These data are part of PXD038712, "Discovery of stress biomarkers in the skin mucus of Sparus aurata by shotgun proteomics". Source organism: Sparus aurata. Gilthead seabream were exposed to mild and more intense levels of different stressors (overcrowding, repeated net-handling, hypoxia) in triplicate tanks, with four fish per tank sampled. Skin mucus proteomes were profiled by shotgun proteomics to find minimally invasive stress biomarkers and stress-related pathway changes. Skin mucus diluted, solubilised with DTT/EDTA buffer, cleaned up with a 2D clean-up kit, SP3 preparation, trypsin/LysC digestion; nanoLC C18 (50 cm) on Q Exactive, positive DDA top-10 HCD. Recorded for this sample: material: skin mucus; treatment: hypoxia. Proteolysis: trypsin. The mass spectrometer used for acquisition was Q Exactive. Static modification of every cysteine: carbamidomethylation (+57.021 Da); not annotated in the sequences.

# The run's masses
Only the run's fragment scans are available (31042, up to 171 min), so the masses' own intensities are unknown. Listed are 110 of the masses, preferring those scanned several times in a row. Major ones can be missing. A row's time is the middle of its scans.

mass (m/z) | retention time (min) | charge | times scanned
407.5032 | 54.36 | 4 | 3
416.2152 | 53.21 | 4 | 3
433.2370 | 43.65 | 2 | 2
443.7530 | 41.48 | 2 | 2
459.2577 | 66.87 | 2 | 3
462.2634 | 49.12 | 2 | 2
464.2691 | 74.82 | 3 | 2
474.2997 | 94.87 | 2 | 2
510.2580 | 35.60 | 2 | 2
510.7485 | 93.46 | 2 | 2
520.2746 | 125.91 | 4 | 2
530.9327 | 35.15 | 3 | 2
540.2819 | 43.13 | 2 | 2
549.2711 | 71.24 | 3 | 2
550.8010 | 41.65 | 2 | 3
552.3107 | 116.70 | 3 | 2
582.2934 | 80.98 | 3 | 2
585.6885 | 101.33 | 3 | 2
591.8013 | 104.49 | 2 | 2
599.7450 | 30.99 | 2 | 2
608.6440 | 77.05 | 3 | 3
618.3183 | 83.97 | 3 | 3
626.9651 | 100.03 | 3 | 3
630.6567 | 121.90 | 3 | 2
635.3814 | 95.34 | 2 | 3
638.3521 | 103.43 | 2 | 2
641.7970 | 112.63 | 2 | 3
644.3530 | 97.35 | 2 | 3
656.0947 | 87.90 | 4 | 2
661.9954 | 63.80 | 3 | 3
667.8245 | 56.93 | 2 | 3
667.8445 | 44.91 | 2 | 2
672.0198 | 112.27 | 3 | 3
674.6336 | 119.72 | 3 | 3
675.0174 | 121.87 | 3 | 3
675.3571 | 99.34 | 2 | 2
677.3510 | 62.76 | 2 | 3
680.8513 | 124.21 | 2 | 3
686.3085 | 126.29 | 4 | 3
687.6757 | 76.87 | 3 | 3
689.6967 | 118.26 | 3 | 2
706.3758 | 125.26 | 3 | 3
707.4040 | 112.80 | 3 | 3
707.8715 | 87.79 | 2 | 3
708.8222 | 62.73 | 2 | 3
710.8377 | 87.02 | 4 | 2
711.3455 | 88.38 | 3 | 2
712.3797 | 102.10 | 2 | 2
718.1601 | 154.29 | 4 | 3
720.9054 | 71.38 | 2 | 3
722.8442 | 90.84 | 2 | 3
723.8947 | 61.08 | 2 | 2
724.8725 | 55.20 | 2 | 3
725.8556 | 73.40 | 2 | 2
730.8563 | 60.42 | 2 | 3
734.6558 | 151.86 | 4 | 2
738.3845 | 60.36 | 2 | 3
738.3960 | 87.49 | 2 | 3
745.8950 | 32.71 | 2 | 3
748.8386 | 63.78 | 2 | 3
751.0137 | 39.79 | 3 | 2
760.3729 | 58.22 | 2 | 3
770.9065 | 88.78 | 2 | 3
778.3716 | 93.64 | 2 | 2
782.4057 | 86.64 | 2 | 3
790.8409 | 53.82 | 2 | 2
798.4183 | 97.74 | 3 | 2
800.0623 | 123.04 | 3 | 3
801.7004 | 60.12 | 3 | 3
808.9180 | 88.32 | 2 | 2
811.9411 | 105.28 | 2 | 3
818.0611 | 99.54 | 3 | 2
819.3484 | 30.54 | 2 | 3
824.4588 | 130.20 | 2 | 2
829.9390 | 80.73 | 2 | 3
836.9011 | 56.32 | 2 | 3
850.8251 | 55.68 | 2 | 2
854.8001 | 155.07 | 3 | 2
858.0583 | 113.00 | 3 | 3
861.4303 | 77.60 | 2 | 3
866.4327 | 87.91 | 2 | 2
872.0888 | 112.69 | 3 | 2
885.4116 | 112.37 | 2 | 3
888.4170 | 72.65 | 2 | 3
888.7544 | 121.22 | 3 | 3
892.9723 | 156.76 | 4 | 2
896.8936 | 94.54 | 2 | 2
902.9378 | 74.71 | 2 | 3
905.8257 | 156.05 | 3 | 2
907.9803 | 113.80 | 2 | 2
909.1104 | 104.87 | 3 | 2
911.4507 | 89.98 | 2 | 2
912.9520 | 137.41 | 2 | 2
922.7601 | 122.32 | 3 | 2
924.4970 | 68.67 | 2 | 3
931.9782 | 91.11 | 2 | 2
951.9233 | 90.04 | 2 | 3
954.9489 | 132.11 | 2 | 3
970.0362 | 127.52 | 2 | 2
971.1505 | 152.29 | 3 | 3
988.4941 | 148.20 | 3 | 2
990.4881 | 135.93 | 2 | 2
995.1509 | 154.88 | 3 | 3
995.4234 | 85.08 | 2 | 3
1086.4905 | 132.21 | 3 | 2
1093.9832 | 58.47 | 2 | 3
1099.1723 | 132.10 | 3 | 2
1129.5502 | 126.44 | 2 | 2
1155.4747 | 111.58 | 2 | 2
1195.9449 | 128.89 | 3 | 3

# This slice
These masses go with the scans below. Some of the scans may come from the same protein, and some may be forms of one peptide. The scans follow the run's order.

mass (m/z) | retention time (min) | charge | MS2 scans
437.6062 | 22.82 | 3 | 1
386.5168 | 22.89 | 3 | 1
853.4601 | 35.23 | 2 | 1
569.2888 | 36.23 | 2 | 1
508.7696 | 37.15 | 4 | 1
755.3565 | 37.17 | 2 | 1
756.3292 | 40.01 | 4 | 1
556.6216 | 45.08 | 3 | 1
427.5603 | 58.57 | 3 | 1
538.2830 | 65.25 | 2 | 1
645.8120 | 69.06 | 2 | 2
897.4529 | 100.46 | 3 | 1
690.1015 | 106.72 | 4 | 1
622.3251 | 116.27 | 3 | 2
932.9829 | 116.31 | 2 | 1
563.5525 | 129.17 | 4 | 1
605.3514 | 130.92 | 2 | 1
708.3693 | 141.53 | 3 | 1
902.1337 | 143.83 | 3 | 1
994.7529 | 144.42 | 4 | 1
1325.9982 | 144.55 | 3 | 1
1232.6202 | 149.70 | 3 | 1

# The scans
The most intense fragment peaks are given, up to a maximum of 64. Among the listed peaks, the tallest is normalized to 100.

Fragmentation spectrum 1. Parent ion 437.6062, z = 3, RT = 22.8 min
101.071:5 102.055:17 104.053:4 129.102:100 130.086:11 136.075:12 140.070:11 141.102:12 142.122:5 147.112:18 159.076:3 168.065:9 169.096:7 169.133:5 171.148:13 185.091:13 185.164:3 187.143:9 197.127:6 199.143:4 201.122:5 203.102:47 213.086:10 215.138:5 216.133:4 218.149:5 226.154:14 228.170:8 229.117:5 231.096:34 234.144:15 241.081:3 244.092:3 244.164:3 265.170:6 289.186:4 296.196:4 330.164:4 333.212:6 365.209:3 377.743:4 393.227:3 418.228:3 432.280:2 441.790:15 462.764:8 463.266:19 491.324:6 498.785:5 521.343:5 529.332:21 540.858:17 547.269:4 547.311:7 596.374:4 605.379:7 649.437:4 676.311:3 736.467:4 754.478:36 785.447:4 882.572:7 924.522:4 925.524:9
Proposed peptide: TEVVKPKPVVSK (prob. 0.99)
From: Keratin 97 (LOC115578798, A0A671TRP5) (or a close relative)
Matched peaks:
immonium E	102.055
y1-H2O+	129.102
y1-NH3+	130.086
y1+	147.112
int PV-CO	169.133
int VV-CO	171.148
int PV	197.127
int VV	199.143
int EV-CO	201.122
a2+	203.102
b2-H2O+	213.086
y2-H2O+	216.133
int KP	226.154
int VK	228.170
int EV	229.117
b2+	231.096
y2+	234.144
y5++	265.170
int PVV	296.196
b3+	330.164
y3+	333.212
y7++	377.743
y4+	432.280
y8++	441.790
y9++	491.324
int PKPVV	521.343
y5+	529.332
y10++	540.858
y11-H2O++	596.374
y11++	605.379
y7-H2O+	736.467
y7+	754.478
y8+	882.572

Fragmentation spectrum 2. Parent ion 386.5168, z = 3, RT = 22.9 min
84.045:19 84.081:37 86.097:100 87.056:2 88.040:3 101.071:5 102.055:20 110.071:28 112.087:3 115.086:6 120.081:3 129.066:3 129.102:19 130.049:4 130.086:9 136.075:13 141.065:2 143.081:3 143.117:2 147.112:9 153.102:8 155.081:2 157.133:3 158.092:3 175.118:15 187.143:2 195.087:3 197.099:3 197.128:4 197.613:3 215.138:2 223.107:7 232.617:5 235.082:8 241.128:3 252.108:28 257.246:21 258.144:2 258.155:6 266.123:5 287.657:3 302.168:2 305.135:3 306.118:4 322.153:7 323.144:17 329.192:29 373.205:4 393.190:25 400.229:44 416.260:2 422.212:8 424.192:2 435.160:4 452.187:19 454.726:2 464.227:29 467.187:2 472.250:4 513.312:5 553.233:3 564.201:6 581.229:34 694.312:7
Proposed peptide: NHAEELAAM(+15.99)R (prob. 0.99)
From: Keratin 97 (LOC115578798, A0A671TRP5) (or a close relative)
Matched peaks:
immonium E-H2O	84.045
immonium L/I	86.097
a1+	87.056
immonium E	102.055
immonium H	110.071
immonium R-NH3	112.087
int AA-CO	115.086
int AA	143.081
y1-NH3+	158.092
y1+	175.118
y3++	197.099
y4++	232.617
b2-NH3+	235.082
b2+	252.108
y2-CH4SO+	258.155
b3-H2O+	305.135
b3-NH3+	306.118
y2+	322.153
b3+	323.144
y3-CH4SO+	329.192
y3+	393.190
y4-CH4SO+	400.229
a4+	424.192
b4-NH3+	435.160
b4+	452.187
y4+	464.227
int HAEE	467.187
y5-CH4SO+	513.312
a5+	553.233
b5-NH3+	564.201
b5+	581.229
b6+	694.312

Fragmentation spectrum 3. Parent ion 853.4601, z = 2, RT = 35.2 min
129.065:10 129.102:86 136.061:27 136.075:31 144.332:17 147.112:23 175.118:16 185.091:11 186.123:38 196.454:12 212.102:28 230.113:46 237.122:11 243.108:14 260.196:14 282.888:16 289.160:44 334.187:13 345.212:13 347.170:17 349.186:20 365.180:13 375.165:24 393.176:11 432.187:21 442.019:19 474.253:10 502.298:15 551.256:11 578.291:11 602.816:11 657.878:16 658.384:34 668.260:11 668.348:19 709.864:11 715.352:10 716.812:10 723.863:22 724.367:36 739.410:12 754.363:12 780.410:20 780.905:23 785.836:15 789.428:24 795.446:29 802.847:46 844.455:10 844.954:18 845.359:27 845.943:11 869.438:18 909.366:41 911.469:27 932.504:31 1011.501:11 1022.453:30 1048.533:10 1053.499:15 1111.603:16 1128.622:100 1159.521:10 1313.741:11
Proposed peptide: GATYGKPVHHGVNQIK (prob. 0.99)
From: Ribosomal protein L15 (RPL15, A0A671W7R3)
Matched peaks:
b2+	129.065
y1-H2O+	129.102
immonium Y	136.075
y1+	147.112
int GK	186.123
b3-H2O+	212.102
b3+	230.113
int NQ	243.108
y2+	260.196
int PVH	334.187
int YGK	349.186
a4+	365.180
b4-H2O+	375.165
b4+	393.176
b5-H2O+	432.187
y4+	502.298
b6+	578.291
b12++	602.816
y6+	658.384
b14-NH3++	715.352
b14++	723.863
b14++ iso1	724.367
b15++	780.410
b15++ iso1	780.905
y14++	789.428
y7+	795.446
precursor-H2O++	844.455
precursor-H2O++ iso1	844.954
b9+	911.469
y8+	932.504
b10+	1048.533
y10-NH3+	1111.603
y10+	1128.622
y12+	1313.741

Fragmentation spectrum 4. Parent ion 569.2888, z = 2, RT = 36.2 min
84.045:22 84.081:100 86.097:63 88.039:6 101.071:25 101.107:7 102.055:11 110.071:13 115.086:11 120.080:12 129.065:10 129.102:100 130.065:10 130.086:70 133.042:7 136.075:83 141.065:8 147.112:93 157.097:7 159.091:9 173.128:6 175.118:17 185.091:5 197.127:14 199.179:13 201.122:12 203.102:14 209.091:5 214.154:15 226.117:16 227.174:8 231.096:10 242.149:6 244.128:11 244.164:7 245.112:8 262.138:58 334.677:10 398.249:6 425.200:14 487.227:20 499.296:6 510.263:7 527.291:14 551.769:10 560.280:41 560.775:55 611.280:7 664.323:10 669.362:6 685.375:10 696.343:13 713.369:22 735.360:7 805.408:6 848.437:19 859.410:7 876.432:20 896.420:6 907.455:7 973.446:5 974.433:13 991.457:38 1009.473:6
Proposed peptide: QIREWYDK (prob. 0.99)
From: Keratin 97 (LOC115578798, A0A671TRP5) (or a close relative)
Matched peaks:
immonium E-H2O	84.045
immonium K-NH3	84.081
immonium L/I	86.097
immonium D	88.039
a1+	101.071
immonium K	101.107
immonium E	102.055
y1-H2O+	129.102
y1-NH3+	130.086
immonium Y	136.075
y1+	147.112
immonium W	159.091
a2+	214.154
b2+	242.149
y2-H2O+	244.128
y2-NH3+	245.112
y2+	262.138
b3+	398.249
y3+	425.200
b7-H2O++	487.227
a4+	499.296
b4-NH3+	510.263
b4+	527.291
precursor-H2O++	560.280
precursor-NH3++	560.775
y4+	611.280
a5+	685.375
b5-NH3+	696.343
b5+	713.369
a6+	848.437
b6-NH3+	859.410
b6+	876.432
y6+	896.420
b7-H2O+	973.446
b7-NH3+	974.433
b7+	991.457

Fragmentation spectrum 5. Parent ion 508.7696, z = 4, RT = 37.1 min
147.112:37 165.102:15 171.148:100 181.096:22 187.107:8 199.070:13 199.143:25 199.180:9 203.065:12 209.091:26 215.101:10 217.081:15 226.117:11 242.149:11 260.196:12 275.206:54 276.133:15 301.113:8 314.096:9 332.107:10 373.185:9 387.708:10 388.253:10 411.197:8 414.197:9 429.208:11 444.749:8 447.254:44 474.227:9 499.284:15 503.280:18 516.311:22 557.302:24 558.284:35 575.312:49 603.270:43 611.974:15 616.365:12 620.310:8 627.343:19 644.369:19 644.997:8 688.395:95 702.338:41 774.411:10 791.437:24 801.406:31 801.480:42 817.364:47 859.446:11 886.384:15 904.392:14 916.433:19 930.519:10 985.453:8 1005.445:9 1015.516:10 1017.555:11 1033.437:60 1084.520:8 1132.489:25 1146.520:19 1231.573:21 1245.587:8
Proposed peptide: VVSRTEEVDSEIIQGDKK (prob. 0.98)
From: Keratin 97 (LOC115578798, A0A671TRP5) (or a close relative)
Matched peaks:
y1+	147.112
a2+	171.148
y3-NH3++	187.107
int SE-H2O	199.070
b2+	199.143
int DS	203.065
int VD	215.101
int SE	217.081
int IQ	242.149
y2+	275.206
int QGD	301.113
int DSE-H2O	314.096
int DSE	332.107
int IQGD	414.197
int QGDK	429.208
y4+	447.254
int SRTE	474.227
y5-H2O+	557.302
y5-NH3+	558.284
y5+	575.312
y16+++	611.974
y17+++	644.997
y6+	688.395
b7+	801.406
y7+	801.480
y8+	930.519
y9+	1017.555
b10-H2O+	1084.520
b11+	1231.573

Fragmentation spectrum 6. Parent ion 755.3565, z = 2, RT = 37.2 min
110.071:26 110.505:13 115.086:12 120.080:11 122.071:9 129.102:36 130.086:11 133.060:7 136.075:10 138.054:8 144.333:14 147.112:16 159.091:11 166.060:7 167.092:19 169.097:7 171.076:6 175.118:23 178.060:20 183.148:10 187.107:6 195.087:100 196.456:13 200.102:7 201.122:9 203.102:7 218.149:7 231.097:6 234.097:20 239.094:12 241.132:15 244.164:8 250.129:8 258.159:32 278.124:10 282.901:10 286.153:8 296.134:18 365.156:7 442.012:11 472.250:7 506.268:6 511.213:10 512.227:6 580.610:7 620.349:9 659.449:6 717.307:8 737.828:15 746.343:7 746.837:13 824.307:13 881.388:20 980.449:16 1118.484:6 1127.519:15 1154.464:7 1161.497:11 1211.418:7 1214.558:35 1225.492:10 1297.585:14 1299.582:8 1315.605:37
Proposed peptide: GHTSFVNTCYPAR (prob. 0.90)
From: U5 small nuclear ribonucleoprotein 40 kDa protein (SNRNP40, A0A671UBZ8)
Matched peaks:
immonium H	110.071
immonium F	120.080
immonium Y	136.075
a2+	167.092
int PA	169.097
y1+	175.118
b2+	195.087
b3-H2O+	278.124
b3+	296.134
b4-H2O+	365.156
y4+	506.268
b5-H2O+	512.227
precursor-H2O++	746.343
precursor-NH3++	746.837
y7+	881.388
y8+	980.449
y9+	1127.519
y10+	1214.558
y11-H2O+	1297.585
y11+	1315.605

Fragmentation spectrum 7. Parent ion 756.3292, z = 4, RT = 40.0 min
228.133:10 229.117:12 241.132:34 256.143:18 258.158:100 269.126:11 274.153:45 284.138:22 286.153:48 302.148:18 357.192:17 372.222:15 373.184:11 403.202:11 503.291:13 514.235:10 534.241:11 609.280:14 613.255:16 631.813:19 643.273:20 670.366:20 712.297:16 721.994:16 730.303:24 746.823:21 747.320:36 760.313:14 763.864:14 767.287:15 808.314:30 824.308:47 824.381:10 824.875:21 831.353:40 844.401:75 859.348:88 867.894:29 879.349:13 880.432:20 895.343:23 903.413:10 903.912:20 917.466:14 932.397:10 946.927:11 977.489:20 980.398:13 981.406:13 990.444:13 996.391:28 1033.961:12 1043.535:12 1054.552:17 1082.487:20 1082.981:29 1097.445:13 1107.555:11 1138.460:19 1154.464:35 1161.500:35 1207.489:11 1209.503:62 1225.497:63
Proposed peptide: RGDGQESEPSSSASGSMDVDAKPNSHSFR (prob. 0.90)
From: Caspase-3 (CASP3, A0A671YFG9)
Matched peaks:
b5+	514.235
b6+	643.273
b7-H2O+	712.297
y21+++	721.994
b7+	730.303
b16++	760.313
y15++	824.381
a8+	831.353
y7+	844.401
b8+	859.348
y16++	867.894
y17++	903.413
y17++ iso1	903.912
y18++	946.927
y19++	990.444
y20++	1033.961
y9+	1043.535
y21++	1082.487
y21++ iso1	1082.981
Probably mixed in: WVAGTTAGGCM(+15.99)NNR/2 at m/z 755.83, with b2+ 286.153, b3+ 357.192, y3+ 403.202, y6+ 767.287, y7+ 824.308, y8+ 895.343, y9+ 996.391, y10+ 1097.445, y11+ 1154.464, y12+ 1225.497

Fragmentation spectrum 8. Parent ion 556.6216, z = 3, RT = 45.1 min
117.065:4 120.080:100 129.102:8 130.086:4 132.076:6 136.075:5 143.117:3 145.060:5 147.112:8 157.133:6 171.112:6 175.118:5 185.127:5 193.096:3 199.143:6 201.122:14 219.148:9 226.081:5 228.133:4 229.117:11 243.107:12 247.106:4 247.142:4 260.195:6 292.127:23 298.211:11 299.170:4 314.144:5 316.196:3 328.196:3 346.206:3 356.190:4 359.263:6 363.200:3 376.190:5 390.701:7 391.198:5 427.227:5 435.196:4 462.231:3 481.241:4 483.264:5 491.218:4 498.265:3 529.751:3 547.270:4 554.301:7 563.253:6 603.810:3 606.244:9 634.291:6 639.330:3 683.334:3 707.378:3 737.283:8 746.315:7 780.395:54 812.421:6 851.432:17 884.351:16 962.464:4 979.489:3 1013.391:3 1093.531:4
Proposed peptide: SGFVALNQAPEAHQAK (prob. 0.99)
From: ATP-dependent RNA helicase (DDX1, A0A671WIC3)
Matched peaks:
a2+	117.065
immonium F	120.080
y1-H2O+	129.102
y1-NH3+	130.086
int VA-CO	143.117
b2+	145.060
y1+	147.112
int AL-CO	157.133
int VA	171.112
int AL	185.127
y2-NH3+	201.122
int FV-CO	219.148
int LN	228.133
int NQ	243.107
int FV	247.142
b3+	292.127
int ALN	299.170
int NQA	314.144
y3-H2O+	328.196
y3+	346.206
int LNQ	356.190
a4+	363.200
y7++	390.701
b4+	391.198
int ALNQ	427.227
int PEAH	435.196
b5+	462.231
y9-H2O++	481.241
y4+	483.264
y10++	547.270
y5+	554.301
int PEAHQ	563.253
y11++	603.810
int PEAHQA	634.291
y12++	639.330
y7+	780.395
y8+	851.432
y9-NH3+	962.464
y9+	979.489
y10+	1093.531

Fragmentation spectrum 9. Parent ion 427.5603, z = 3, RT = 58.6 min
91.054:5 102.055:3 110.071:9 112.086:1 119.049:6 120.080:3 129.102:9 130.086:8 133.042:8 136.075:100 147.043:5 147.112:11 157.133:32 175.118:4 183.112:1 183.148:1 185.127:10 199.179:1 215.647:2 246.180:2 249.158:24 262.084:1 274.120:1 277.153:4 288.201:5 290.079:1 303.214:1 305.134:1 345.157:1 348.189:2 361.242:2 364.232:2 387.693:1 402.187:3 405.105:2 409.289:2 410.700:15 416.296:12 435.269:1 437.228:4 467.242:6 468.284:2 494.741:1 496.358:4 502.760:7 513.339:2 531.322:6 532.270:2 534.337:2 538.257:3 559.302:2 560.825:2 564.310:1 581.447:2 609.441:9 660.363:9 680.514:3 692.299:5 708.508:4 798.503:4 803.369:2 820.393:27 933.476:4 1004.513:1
Proposed peptide: YLAICEDLRK (prob. 0.99)
From: Keratin 97 (LOC115578798, A0A671TRP5) (or a close relative)
Matched peaks:
immonium E	102.055
immonium R-NH3	112.086
y1-H2O+	129.102
y1-NH3+	130.086
immonium C(cam)	133.042
immonium Y	136.075
y1+	147.112
int LA-CO	157.133
int LA	185.127
a2+	249.158
int CE-CO	262.084
int IC	274.120
b2+	277.153
int CE	290.079
y2+	303.214
int AIC	345.157
b3+	348.189
y6-NH3++	402.187
int CED	405.105
y6++	410.700
y3+	416.296
y7++	467.242
y8++	502.760
y4+	531.322
y9++	559.302
y5+	660.363
y6-NH3+	803.369
y6+	820.393
y7+	933.476
y8+	1004.513

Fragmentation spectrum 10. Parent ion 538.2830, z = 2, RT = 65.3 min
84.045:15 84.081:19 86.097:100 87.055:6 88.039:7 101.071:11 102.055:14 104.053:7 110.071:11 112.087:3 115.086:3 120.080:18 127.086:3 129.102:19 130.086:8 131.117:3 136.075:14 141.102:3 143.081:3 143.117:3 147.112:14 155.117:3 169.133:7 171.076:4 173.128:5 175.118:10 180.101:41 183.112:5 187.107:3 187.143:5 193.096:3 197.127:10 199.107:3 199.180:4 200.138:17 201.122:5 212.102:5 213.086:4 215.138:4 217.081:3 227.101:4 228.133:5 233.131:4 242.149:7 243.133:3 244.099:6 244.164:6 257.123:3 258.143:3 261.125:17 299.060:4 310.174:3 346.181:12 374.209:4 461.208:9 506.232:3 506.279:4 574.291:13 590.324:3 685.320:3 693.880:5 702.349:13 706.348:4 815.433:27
Proposed peptide: LM(+15.99)LQIDNGR (prob. 0.99)
From: Keratin 97 (LOC115578798, A0A671TRP5) (or a close relative)
Matched peaks:
immonium Q-NH3	84.045
immonium L/I	86.097
immonium N	87.055
immonium D	88.039
immonium Q	101.071
immonium M	104.053
immonium R-NH3	112.087
y1+	175.118
b2-CH4SO+	197.127
a2+	233.131
b2+	261.125
y3+	346.181
b3+	374.209
y4+	461.208
precursor-CH4SO++	506.279
y5+	574.291
y6-NH3+	685.320
y6+	702.349
y7+	815.433

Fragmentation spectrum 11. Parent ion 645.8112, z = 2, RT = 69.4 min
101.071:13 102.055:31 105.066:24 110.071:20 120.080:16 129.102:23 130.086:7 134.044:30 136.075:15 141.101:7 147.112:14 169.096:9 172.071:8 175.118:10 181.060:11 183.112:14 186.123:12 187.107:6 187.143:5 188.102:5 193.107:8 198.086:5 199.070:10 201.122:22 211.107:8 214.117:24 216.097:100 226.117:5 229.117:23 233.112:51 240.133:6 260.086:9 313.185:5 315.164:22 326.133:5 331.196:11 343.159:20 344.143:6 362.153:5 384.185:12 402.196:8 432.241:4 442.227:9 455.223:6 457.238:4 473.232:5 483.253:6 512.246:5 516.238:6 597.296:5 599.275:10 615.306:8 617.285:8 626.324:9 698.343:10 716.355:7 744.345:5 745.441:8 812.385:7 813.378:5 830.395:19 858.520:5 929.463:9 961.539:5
Proposed peptide: SQVSAGSVNVEVD (prob. 0.99)
From: Keratin 97 (LOC115578798, A0A671TRP5) (or a close relative)
Matched peaks:
immonium Q	101.071
immonium E	102.055
y1+	134.044
int VS-H2O	169.096
int VN-CO	186.123
int VS	187.107
a2+	188.102
b2-H2O+	198.086
b2-NH3+	199.070
int VE-CO	201.122
int VE-H2O	211.107
int VN	214.117
b2+	216.097
int VE	229.117
y2+	233.112
int VNV	313.185
b3+	315.164
int NVE	343.159
y3-H2O+	344.143
y3+	362.153
b4-H2O+	384.185
b4+	402.196
int VNVE	442.227
b5-H2O+	455.223
b5+	473.232
b6-H2O+	512.246
b7-H2O+	599.275
b7+	617.285
b8-H2O+	698.343
b8+	716.355
b9-H2O+	812.385
b9+	830.395
b10+	929.463

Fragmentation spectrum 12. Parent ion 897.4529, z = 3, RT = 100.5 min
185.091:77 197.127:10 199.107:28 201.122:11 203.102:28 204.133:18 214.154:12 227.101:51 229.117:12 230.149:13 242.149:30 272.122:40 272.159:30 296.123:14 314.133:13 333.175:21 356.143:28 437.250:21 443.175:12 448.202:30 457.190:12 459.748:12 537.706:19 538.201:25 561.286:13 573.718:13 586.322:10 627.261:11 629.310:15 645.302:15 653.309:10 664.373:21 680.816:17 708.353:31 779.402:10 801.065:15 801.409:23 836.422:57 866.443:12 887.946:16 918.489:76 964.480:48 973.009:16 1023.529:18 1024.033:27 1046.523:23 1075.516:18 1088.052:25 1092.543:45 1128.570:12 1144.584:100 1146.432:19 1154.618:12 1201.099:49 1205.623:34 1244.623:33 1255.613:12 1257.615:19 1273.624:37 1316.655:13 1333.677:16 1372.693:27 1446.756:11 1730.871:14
Proposed peptide: TTSPEETTIETKVEPEPIFIDEGK (prob. 0.90)
From: Signal transducing adaptor molecule (SH3 domain and ITAM motif) 2 (STAM2, A0A671X2G9)
Matched peaks:
b2-H2O+	185.091
int PE-CO	199.107
int VE-CO	201.122
b2+	203.102
y2+	204.133
int PE	227.101
int VE	229.117
int TK	230.149
b3-H2O+	272.122
int SPE-H2O	296.123
int SPE	314.133
y3+	333.175
int PEE	356.143
int SPEE	443.175
y4+	448.202
int PEET	457.190
y8++	459.748
y5+	561.286
int PIFID	586.322
b6-H2O+	627.261
y6+	708.353
y21+++	801.065
y8+	918.489
y17++	973.009
y18++	1023.529
y18++ iso1	1024.033
y19++	1088.052
y10+	1144.584
y21++	1201.099
y22++	1244.623
y11-H2O+	1255.613
y11+	1273.624
y12+	1372.693
y15+	1730.871
Probably mixed in: TGSDNADNGGNAAVLQLQQGDQVYVR/3 at m/z 897.43, with y3+ 437.250, y5+ 664.373, y6+ 779.402, y7+ 836.422, y8+ 964.480, y9+ 1092.543, y10+ 1205.623, y11+ 1333.677, y12+ 1446.756

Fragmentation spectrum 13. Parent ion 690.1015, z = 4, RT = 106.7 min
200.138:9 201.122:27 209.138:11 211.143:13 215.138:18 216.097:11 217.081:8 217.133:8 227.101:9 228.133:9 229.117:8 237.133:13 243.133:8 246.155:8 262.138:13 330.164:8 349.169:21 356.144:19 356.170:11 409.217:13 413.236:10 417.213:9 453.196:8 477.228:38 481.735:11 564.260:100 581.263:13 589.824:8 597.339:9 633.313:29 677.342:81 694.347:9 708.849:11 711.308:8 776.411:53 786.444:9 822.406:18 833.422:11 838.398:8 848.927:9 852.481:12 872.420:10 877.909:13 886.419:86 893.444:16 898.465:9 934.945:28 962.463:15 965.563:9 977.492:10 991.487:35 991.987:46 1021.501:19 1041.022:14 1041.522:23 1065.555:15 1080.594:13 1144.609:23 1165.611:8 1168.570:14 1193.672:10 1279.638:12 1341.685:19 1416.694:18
Proposed peptide: LPGHAGSVNEVAFHPEEPIVLSGASDK (prob. 0.99)
From: U5 small nuclear ribonucleoprotein 40 kDa protein (SNRNP40, A0A671UBZ8)
Matched peaks:
int LS	201.122
b2+	211.143
int AGS	216.097
int PE	227.101
int EV	229.117
y2+	262.138
y3+	349.169
int PEE	356.144
int AFH	356.170
b9++	417.213
int PEEP	453.196
y5+	477.228
b10++	481.735
y6+	564.260
y7+	677.342
b20+++	694.347
b14++	708.849
y8+	776.411
b9+	833.422
y16++	848.927
b17-NH3++	877.909
b17++	886.419
y17++	898.465
b18++	934.945
b10+	962.463
b19++	991.487
b19++ iso1	991.987
b20++	1041.022
b20++ iso1	1041.522
y23-NH3++	1168.570
b13+	1279.638
y13+	1341.685
b14+	1416.694

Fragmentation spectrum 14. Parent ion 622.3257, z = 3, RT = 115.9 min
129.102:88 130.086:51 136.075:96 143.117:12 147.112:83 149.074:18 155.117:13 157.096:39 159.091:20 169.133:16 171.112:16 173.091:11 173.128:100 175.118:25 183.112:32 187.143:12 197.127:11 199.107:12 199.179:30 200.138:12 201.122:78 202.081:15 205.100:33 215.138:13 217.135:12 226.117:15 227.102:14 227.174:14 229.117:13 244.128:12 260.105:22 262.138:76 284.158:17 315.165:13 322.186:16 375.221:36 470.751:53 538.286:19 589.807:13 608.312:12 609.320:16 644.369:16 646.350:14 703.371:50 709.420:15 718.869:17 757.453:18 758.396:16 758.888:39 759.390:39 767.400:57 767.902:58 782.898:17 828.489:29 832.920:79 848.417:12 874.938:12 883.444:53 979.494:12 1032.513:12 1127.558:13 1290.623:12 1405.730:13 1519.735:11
Proposed peptide: VTMQNLNDRLAAYLDK (prob. 0.99)
From: Keratin 97 (LOC115578798, A0A671TRP5) (or a close relative)
Matched peaks:
y1-H2O+	129.102
y1-NH3+	130.086
immonium Y	136.075
y1+	147.112
a2+	173.128
b2-H2O+	183.112
b2+	201.122
int LD	229.117
y2-H2O+	244.128
int MQ	260.105
y2+	262.138
y3+	375.221
y4+	538.286
y10++	589.807
y5+	609.320
y11++	646.350
y12++	703.371
y13-H2O++	758.396
y13-NH3++	758.888
y13-NH3++ iso1	759.390
y13++	767.400
y13++ iso1	767.902
y14++	832.920
y15-NH3++	874.938
y15++	883.444
y12+	1405.730

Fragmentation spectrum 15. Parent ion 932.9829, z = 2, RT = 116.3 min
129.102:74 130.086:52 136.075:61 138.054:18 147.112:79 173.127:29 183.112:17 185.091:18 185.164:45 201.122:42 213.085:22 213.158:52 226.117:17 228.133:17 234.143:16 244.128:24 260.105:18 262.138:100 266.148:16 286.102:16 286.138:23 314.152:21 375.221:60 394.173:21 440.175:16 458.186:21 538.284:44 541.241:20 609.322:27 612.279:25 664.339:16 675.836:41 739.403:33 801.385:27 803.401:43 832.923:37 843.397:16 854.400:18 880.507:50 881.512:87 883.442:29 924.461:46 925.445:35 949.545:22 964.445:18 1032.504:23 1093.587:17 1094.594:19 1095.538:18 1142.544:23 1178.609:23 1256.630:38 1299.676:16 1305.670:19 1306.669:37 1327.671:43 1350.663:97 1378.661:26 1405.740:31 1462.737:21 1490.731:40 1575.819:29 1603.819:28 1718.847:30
The same neutral mass as scan 14, at another charge and at about the same time. Recurring here: that scan's y1+, y2+, y3+, y4+, y5+, y12+, y14++ and y15++.
Proposed peptide: VTMQNLNDRLAAYLDK (prob. 0.99)
From: Keratin 97 (LOC115578798, A0A671TRP5) (or a close relative)
Matched peaks:
y1-H2O+	129.102
y1-NH3+	130.086
immonium Y	136.075
y1+	147.112
a2+	173.127
b2-H2O+	183.112
b2+	201.122
int NL	228.133
y2-H2O+	244.128
int MQ	260.105
y2+	262.138
b3-H2O+	314.152
y3+	375.221
y4+	538.284
y5+	609.322
b12++	664.339
b7+	801.385
y14++	832.923
y15++	883.442
precursor-NH3++	924.461
y8+	949.545
y10+	1178.609
b11+	1256.630
a12+	1299.676
b12+	1327.671
y12+	1405.740
a13+	1462.737
b13+	1490.731
a14+	1575.819
b14+	1603.819
b15+	1718.847

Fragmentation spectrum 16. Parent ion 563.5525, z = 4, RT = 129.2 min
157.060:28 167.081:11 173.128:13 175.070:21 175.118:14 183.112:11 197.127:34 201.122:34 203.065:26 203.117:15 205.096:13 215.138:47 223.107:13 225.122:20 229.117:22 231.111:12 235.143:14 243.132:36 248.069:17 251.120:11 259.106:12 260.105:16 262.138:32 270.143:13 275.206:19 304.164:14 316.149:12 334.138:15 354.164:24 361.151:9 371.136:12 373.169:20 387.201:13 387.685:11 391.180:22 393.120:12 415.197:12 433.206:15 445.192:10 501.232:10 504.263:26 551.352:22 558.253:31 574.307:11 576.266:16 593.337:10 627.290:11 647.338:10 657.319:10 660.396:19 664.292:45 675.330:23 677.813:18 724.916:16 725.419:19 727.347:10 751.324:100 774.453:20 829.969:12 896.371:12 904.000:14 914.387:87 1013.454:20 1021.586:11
Proposed peptide: SDLEMQVEGLKEELVYLKK (prob. 0.99)
From: Keratin 97 (LOC115578798, A0A671TRP5) (or a close relative)
Matched peaks:
a2+	175.070
b2+	203.065
y2+	275.206
b3+	316.149
b4+	445.192
y4+	551.352
y11++	660.396
y12++	724.916
y12++ iso1	725.419
y13++	774.453
y14-NH3++	829.969
y15++	904.000
b8-H2O+	914.387
y8+	1021.586

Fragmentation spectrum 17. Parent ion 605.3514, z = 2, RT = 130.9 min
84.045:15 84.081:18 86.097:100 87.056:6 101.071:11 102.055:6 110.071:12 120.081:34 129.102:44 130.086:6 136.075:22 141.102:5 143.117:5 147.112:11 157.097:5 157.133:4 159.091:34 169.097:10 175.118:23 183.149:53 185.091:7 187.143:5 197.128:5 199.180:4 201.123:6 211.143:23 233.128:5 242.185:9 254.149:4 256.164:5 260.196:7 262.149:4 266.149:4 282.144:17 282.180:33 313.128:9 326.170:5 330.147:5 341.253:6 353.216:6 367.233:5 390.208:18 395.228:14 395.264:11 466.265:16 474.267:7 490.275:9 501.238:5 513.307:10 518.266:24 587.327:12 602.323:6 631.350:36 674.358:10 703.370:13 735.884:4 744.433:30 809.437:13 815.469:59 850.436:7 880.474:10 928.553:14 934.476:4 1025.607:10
Proposed peptide: (+42.01)-AAPIALIQGASR (prob. 0.99)
From: Zgc:65997 (zgc:65997, A0A671WBH5)
Matched peaks:
immonium Q-NH3	84.045
immonium L/I	86.097
immonium Q	101.071
int AP-CO	141.102
a2+	157.097
int AP	169.097
y1+	175.118
int PI-CO	183.149
b2+	185.091
int PI	211.143
a3+	254.149
y2+	262.149
b3+	282.144
int API	282.180
int APIA	353.216
a4+	367.233
y4+	390.208
b4+	395.228
int PIAL	395.264
b5+	466.265
y5-NH3+	501.238
y10++	513.307
y5+	518.266
y6+	631.350
y7+	744.433
y8+	815.469
y9+	928.553
y10+	1025.607

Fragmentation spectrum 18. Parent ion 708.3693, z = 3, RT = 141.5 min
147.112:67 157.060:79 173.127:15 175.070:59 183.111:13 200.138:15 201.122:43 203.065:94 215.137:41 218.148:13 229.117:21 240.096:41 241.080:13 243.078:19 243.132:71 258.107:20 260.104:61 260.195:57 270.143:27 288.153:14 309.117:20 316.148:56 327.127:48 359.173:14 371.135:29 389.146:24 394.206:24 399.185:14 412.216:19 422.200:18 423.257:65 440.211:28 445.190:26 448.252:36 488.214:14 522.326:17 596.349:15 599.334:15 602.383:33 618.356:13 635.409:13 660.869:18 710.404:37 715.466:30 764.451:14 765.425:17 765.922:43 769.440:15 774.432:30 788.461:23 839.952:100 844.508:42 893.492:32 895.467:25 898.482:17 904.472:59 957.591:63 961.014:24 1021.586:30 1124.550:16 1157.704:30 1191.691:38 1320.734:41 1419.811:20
Compared with scan 16, the neutral mass is about 128.09 Da lighter. Recurring here: scan 16's b2+, b3+ and b4+. Shifted by that mass, divided by the ion's charge: that scan's y2+ to 147.112 (y1+ here), y4+ to 423.257 (y3+ here), y8+ to 893.492 (y7+ here), y11++ to 596.349 (y10++ here), y12++ to 660.869 (y11++ here).
Proposed peptide: SDLEMQVEGLKEELVYLK (prob. 0.99)
From: Keratin 97 (LOC115578798, A0A671TRP5) (or a close relative)
Matched peaks:
y1+	147.112
a2+	175.070
int DL-CO	201.122
b2+	203.065
int LE-CO	215.137
int DL	229.117
int LE	243.132
int MQ	260.104
y2+	260.195
a3+	288.153
b3+	316.148
int MQV	359.173
int EMQ-H2O	371.135
int EMQ	389.146
y3+	423.257
b4+	445.190
int EMQV	488.214
y4+	522.326
y10++	596.349
y5+	635.409
y11++	660.869
y12++	710.404
y6+	764.451
y13-H2O++	765.425
y13-NH3++	765.922
y13++	774.432
y14++	839.952
y7+	893.492
y15-H2O++	895.467
y15++	904.472
y16++	961.014
y8+	1021.586
y10+	1191.691
y11+	1320.734
y12+	1419.811

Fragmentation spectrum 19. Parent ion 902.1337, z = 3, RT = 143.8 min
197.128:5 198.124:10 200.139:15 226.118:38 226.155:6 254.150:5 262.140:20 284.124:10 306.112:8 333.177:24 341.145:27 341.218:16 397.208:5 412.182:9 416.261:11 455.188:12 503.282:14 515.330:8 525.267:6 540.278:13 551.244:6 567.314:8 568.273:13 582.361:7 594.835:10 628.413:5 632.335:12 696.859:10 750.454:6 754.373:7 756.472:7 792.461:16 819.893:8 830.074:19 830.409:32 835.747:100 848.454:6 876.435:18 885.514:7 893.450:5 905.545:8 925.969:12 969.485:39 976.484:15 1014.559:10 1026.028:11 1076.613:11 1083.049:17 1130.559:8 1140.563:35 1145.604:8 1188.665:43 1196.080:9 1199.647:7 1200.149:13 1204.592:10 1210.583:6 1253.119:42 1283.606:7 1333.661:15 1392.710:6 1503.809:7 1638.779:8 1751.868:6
Proposed peptide: AKPQDNLSVIMDEIRAQYEGIADK (prob. 0.90)
From: Keratin 97 (LOC115578798, A0A671TRP5) (or a close relative)
Matched peaks:
b2+	200.139
y2+	262.140
y3+	333.177
int PQD	341.145
int PQDN	455.188
y5+	503.282
b5+	540.278
int PQDNL	568.273
y12++	696.859
y13++	754.373
y14++	819.893
y22+++	835.747
y15++	876.435
y16++	925.969
y17++	969.485
y18++	1026.028
y19++	1083.049
y20++	1140.563
y21-NH3++	1196.080
y21++	1204.592
y22++	1253.119
y12+	1392.710
y14+	1638.779
y15+	1751.868

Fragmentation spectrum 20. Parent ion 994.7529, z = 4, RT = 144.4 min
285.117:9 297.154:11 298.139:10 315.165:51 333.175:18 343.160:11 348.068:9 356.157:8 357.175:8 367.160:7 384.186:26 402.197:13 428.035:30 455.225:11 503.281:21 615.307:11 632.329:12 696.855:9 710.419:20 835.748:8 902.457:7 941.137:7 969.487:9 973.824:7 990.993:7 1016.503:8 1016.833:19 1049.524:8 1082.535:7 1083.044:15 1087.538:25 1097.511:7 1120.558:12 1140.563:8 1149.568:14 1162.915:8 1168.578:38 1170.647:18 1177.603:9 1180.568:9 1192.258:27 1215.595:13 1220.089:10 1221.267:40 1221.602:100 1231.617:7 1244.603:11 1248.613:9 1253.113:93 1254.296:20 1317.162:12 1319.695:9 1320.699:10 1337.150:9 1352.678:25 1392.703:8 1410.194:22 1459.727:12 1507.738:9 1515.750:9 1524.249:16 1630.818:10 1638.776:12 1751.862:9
Relative to scan 19, the neutral mass is about 1271.60 Da heavier. Recurring here: that scan's y12++, y14+, y15+, y17++, y19++, y20++, y22++ and y22+++.
Proposed peptide: SQVSAGSVNVEVDAKPQDNLSVIMDEIRAQYEGIADK (prob. 0.90)
From: Keratin 97 (LOC115578798, A0A671TRP5) (or a close relative)
Matched peaks:
b3-H2O+	297.154
b3-NH3+	298.139
b3+	315.165
y3+	333.175
int NVE	343.160
int GIAD	357.175
b4-H2O+	384.186
b4+	402.197
b5-H2O+	455.225
y5+	503.281
y6+	632.329
y12++	696.855
y22+++	835.748
y17++	969.487
y27+++	1016.503
y27+++ iso1	1016.833
y28+++	1049.524
y19++	1083.044
y29+++	1087.538
y30+++	1120.558
y20++	1140.563
y31+++	1149.568
y32+++	1168.578
y33+++	1192.258
y34+++	1221.267
y34+++ iso1	1221.602
y22-NH3++	1244.603
y22++	1253.113
y35+++	1254.296
y23++	1317.162
y24++	1352.678
y12+	1392.703
y25++	1410.194
y26++	1459.727
y13+	1507.738
y27-NH3++	1515.750
y27++	1524.249
y29++	1630.818
y14+	1638.776
y15+	1751.862

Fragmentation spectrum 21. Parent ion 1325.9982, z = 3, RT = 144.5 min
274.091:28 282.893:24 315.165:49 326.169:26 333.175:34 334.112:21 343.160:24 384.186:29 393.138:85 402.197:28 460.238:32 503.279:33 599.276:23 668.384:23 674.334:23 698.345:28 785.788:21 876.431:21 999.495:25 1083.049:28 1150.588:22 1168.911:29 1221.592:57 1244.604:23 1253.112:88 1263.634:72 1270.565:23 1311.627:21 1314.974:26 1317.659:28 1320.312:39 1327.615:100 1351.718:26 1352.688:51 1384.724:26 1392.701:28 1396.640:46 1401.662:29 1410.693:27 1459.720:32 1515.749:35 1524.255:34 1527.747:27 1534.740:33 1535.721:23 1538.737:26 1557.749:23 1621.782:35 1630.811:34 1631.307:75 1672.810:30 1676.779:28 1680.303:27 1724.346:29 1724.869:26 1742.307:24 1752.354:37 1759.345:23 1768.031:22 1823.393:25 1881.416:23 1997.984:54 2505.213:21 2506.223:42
The same neutral mass as scan 20, at another charge and at about the same time. Shared peaks include scan 20's y5+, y12+, y19++, y22++, y24++, y26++, y27++ and y29++.
Proposed peptide: SQVSAGSVNVEVDAKPQDNLSVIMDEIRAQYEGIADK (prob. 0.90)
From: Keratin 97 (LOC115578798, A0A671TRP5) (or a close relative)
Matched peaks:
b3+	315.165
y3+	333.175
int NVE	343.160
b4-H2O+	384.186
b4+	402.197
y5+	503.279
b7-H2O+	599.276
b8-H2O+	698.345
y15++	876.431
y19++	1083.049
y10+	1150.588
y22-NH3++	1244.604
y22++	1253.112
precursor-NH3+++	1320.312
y24++	1352.688
y12+	1392.701
y25-NH3++	1401.662
y26++	1459.720
y27-NH3++	1515.749
y27++	1524.255
y29++	1630.811
y29++ iso1	1631.307
b31++	1672.810
y32++	1752.354
y22+	2505.213
y22+ iso1	2506.223

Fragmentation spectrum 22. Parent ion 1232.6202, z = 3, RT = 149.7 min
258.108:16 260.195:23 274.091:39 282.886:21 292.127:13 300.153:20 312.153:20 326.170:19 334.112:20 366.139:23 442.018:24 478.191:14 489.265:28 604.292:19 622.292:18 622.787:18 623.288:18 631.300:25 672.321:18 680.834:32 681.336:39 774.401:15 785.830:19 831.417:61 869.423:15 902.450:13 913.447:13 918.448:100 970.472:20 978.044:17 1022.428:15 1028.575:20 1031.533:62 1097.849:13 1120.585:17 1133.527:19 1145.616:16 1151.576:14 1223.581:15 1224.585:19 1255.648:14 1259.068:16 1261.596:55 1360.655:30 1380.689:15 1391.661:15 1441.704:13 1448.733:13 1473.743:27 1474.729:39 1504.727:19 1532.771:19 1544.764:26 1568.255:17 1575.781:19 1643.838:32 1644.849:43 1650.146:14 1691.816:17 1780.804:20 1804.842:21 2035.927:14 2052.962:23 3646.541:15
Proposed peptide: GAIHTFQNTYQVLAVTFNDTSDQILSGGIDNDIK (prob. 0.90)
From: U5 small nuclear ribonucleoprotein 40 kDa protein (SNRNP40, A0A671UBZ8)
Matched peaks:
y2+	260.195
int YQ	292.127
int TFND	478.191
y4+	489.265
y5+	604.292
b11-H2O++	622.292
b11-NH3++	622.787
b11-NH3++ iso1	623.288
b11++	631.300
b12-NH3++	672.321
b12++	680.834
b12++ iso1	681.336
y7+	774.401
y8+	831.417
b8+	869.423
y9+	918.448
b9+	970.472
y10+	1031.533
b10+	1133.527
y12-NH3+	1255.648
b11+	1261.596
b12+	1360.655
b25-H2O++	1380.689
b13+	1473.743
y14+	1474.729
b14+	1544.764
y15+	1575.781
b15+	1643.838
b15+ iso1	1644.849
y17+	1804.842
y19-NH3+	2035.927
y19+	2052.962

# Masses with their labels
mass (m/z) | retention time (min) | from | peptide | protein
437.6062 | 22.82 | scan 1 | TEVVKPKPVVSK | Keratin 97 (A0A671TRP5) (or a close relative)
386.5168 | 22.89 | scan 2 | NHAEELAAM(+15.99)R | Keratin 97 (A0A671TRP5) (or a close relative)
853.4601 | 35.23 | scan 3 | GATYGKPVHHGVNQIK | RPL15
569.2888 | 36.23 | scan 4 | QIREWYDK | Keratin 97 (A0A671TRP5) (or a close relative)
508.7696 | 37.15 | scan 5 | VVSRTEEVDSEIIQGDKK | Keratin 97 (A0A671TRP5) (or a close relative)
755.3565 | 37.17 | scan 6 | GHTSFVNTCYPAR | SNRNP40
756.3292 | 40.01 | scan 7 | RGDGQESEPSSSASGSMDVDAKPNSHSFR | CASP3
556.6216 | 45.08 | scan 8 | SGFVALNQAPEAHQAK | DDX1
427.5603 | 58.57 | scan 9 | YLAICEDLRK | Keratin 97 (A0A671TRP5) (or a close relative)
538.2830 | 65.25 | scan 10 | LM(+15.99)LQIDNGR | Keratin 97 (A0A671TRP5) (or a close relative)
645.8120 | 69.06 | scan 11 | SQVSAGSVNVEVD | Keratin 97 (A0A671TRP5) (or a close relative)
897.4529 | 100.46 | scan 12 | TTSPEETTIETKVEPEPIFIDEGK | STAM2
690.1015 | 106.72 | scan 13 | LPGHAGSVNEVAFHPEEPIVLSGASDK | SNRNP40
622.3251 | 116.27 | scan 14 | VTMQNLNDRLAAYLDK | Keratin 97 (A0A671TRP5) (or a close relative)
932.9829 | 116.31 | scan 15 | VTMQNLNDRLAAYLDK | Keratin 97 (A0A671TRP5) (or a close relative)
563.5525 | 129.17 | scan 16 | SDLEMQVEGLKEELVYLKK | Keratin 97 (A0A671TRP5) (or a close relative)
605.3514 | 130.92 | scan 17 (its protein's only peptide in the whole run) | (+42.01)-AAPIALIQGASR | Zgc:65997 (A0A671WBH5) (rests on one peptide)
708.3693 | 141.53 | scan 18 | SDLEMQVEGLKEELVYLK | Keratin 97 (A0A671TRP5) (or a close relative)
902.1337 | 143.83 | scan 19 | AKPQDNLSVIMDEIRAQYEGIADK | Keratin 97 (A0A671TRP5) (or a close relative)
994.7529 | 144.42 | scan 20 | SQVSAGSVNVEVDAKPQDNLSVIMDEIRAQYEGIADK | Keratin 97 (A0A671TRP5) (or a close relative)
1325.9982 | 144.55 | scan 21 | SQVSAGSVNVEVDAKPQDNLSVIMDEIRAQYEGIADK | Keratin 97 (A0A671TRP5) (or a close relative)
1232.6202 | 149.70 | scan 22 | GAIHTFQNTYQVLAVTFNDTSDQILSGGIDNDIK | SNRNP40

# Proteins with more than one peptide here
- Scans 1, 2, 4, 5, 9, 10, 11, 14, 15, 16, 18, 19, 20 and 21: 12 peptides of Keratin 97 (LOC115578798, A0A671TRP5). These scans cover residues 70-85, 99-106, 117-126, 138-146, 185-250, 388-399 and 413-430 of its 430 residues.
- Scans 6, 13 and 22: 3 peptides of U5 small nuclear ribonucleoprotein 40 kDa protein (SNRNP40, A0A671UBZ8). These scans cover residues 139-151, 175-208 and 313-339 of its 347 residues.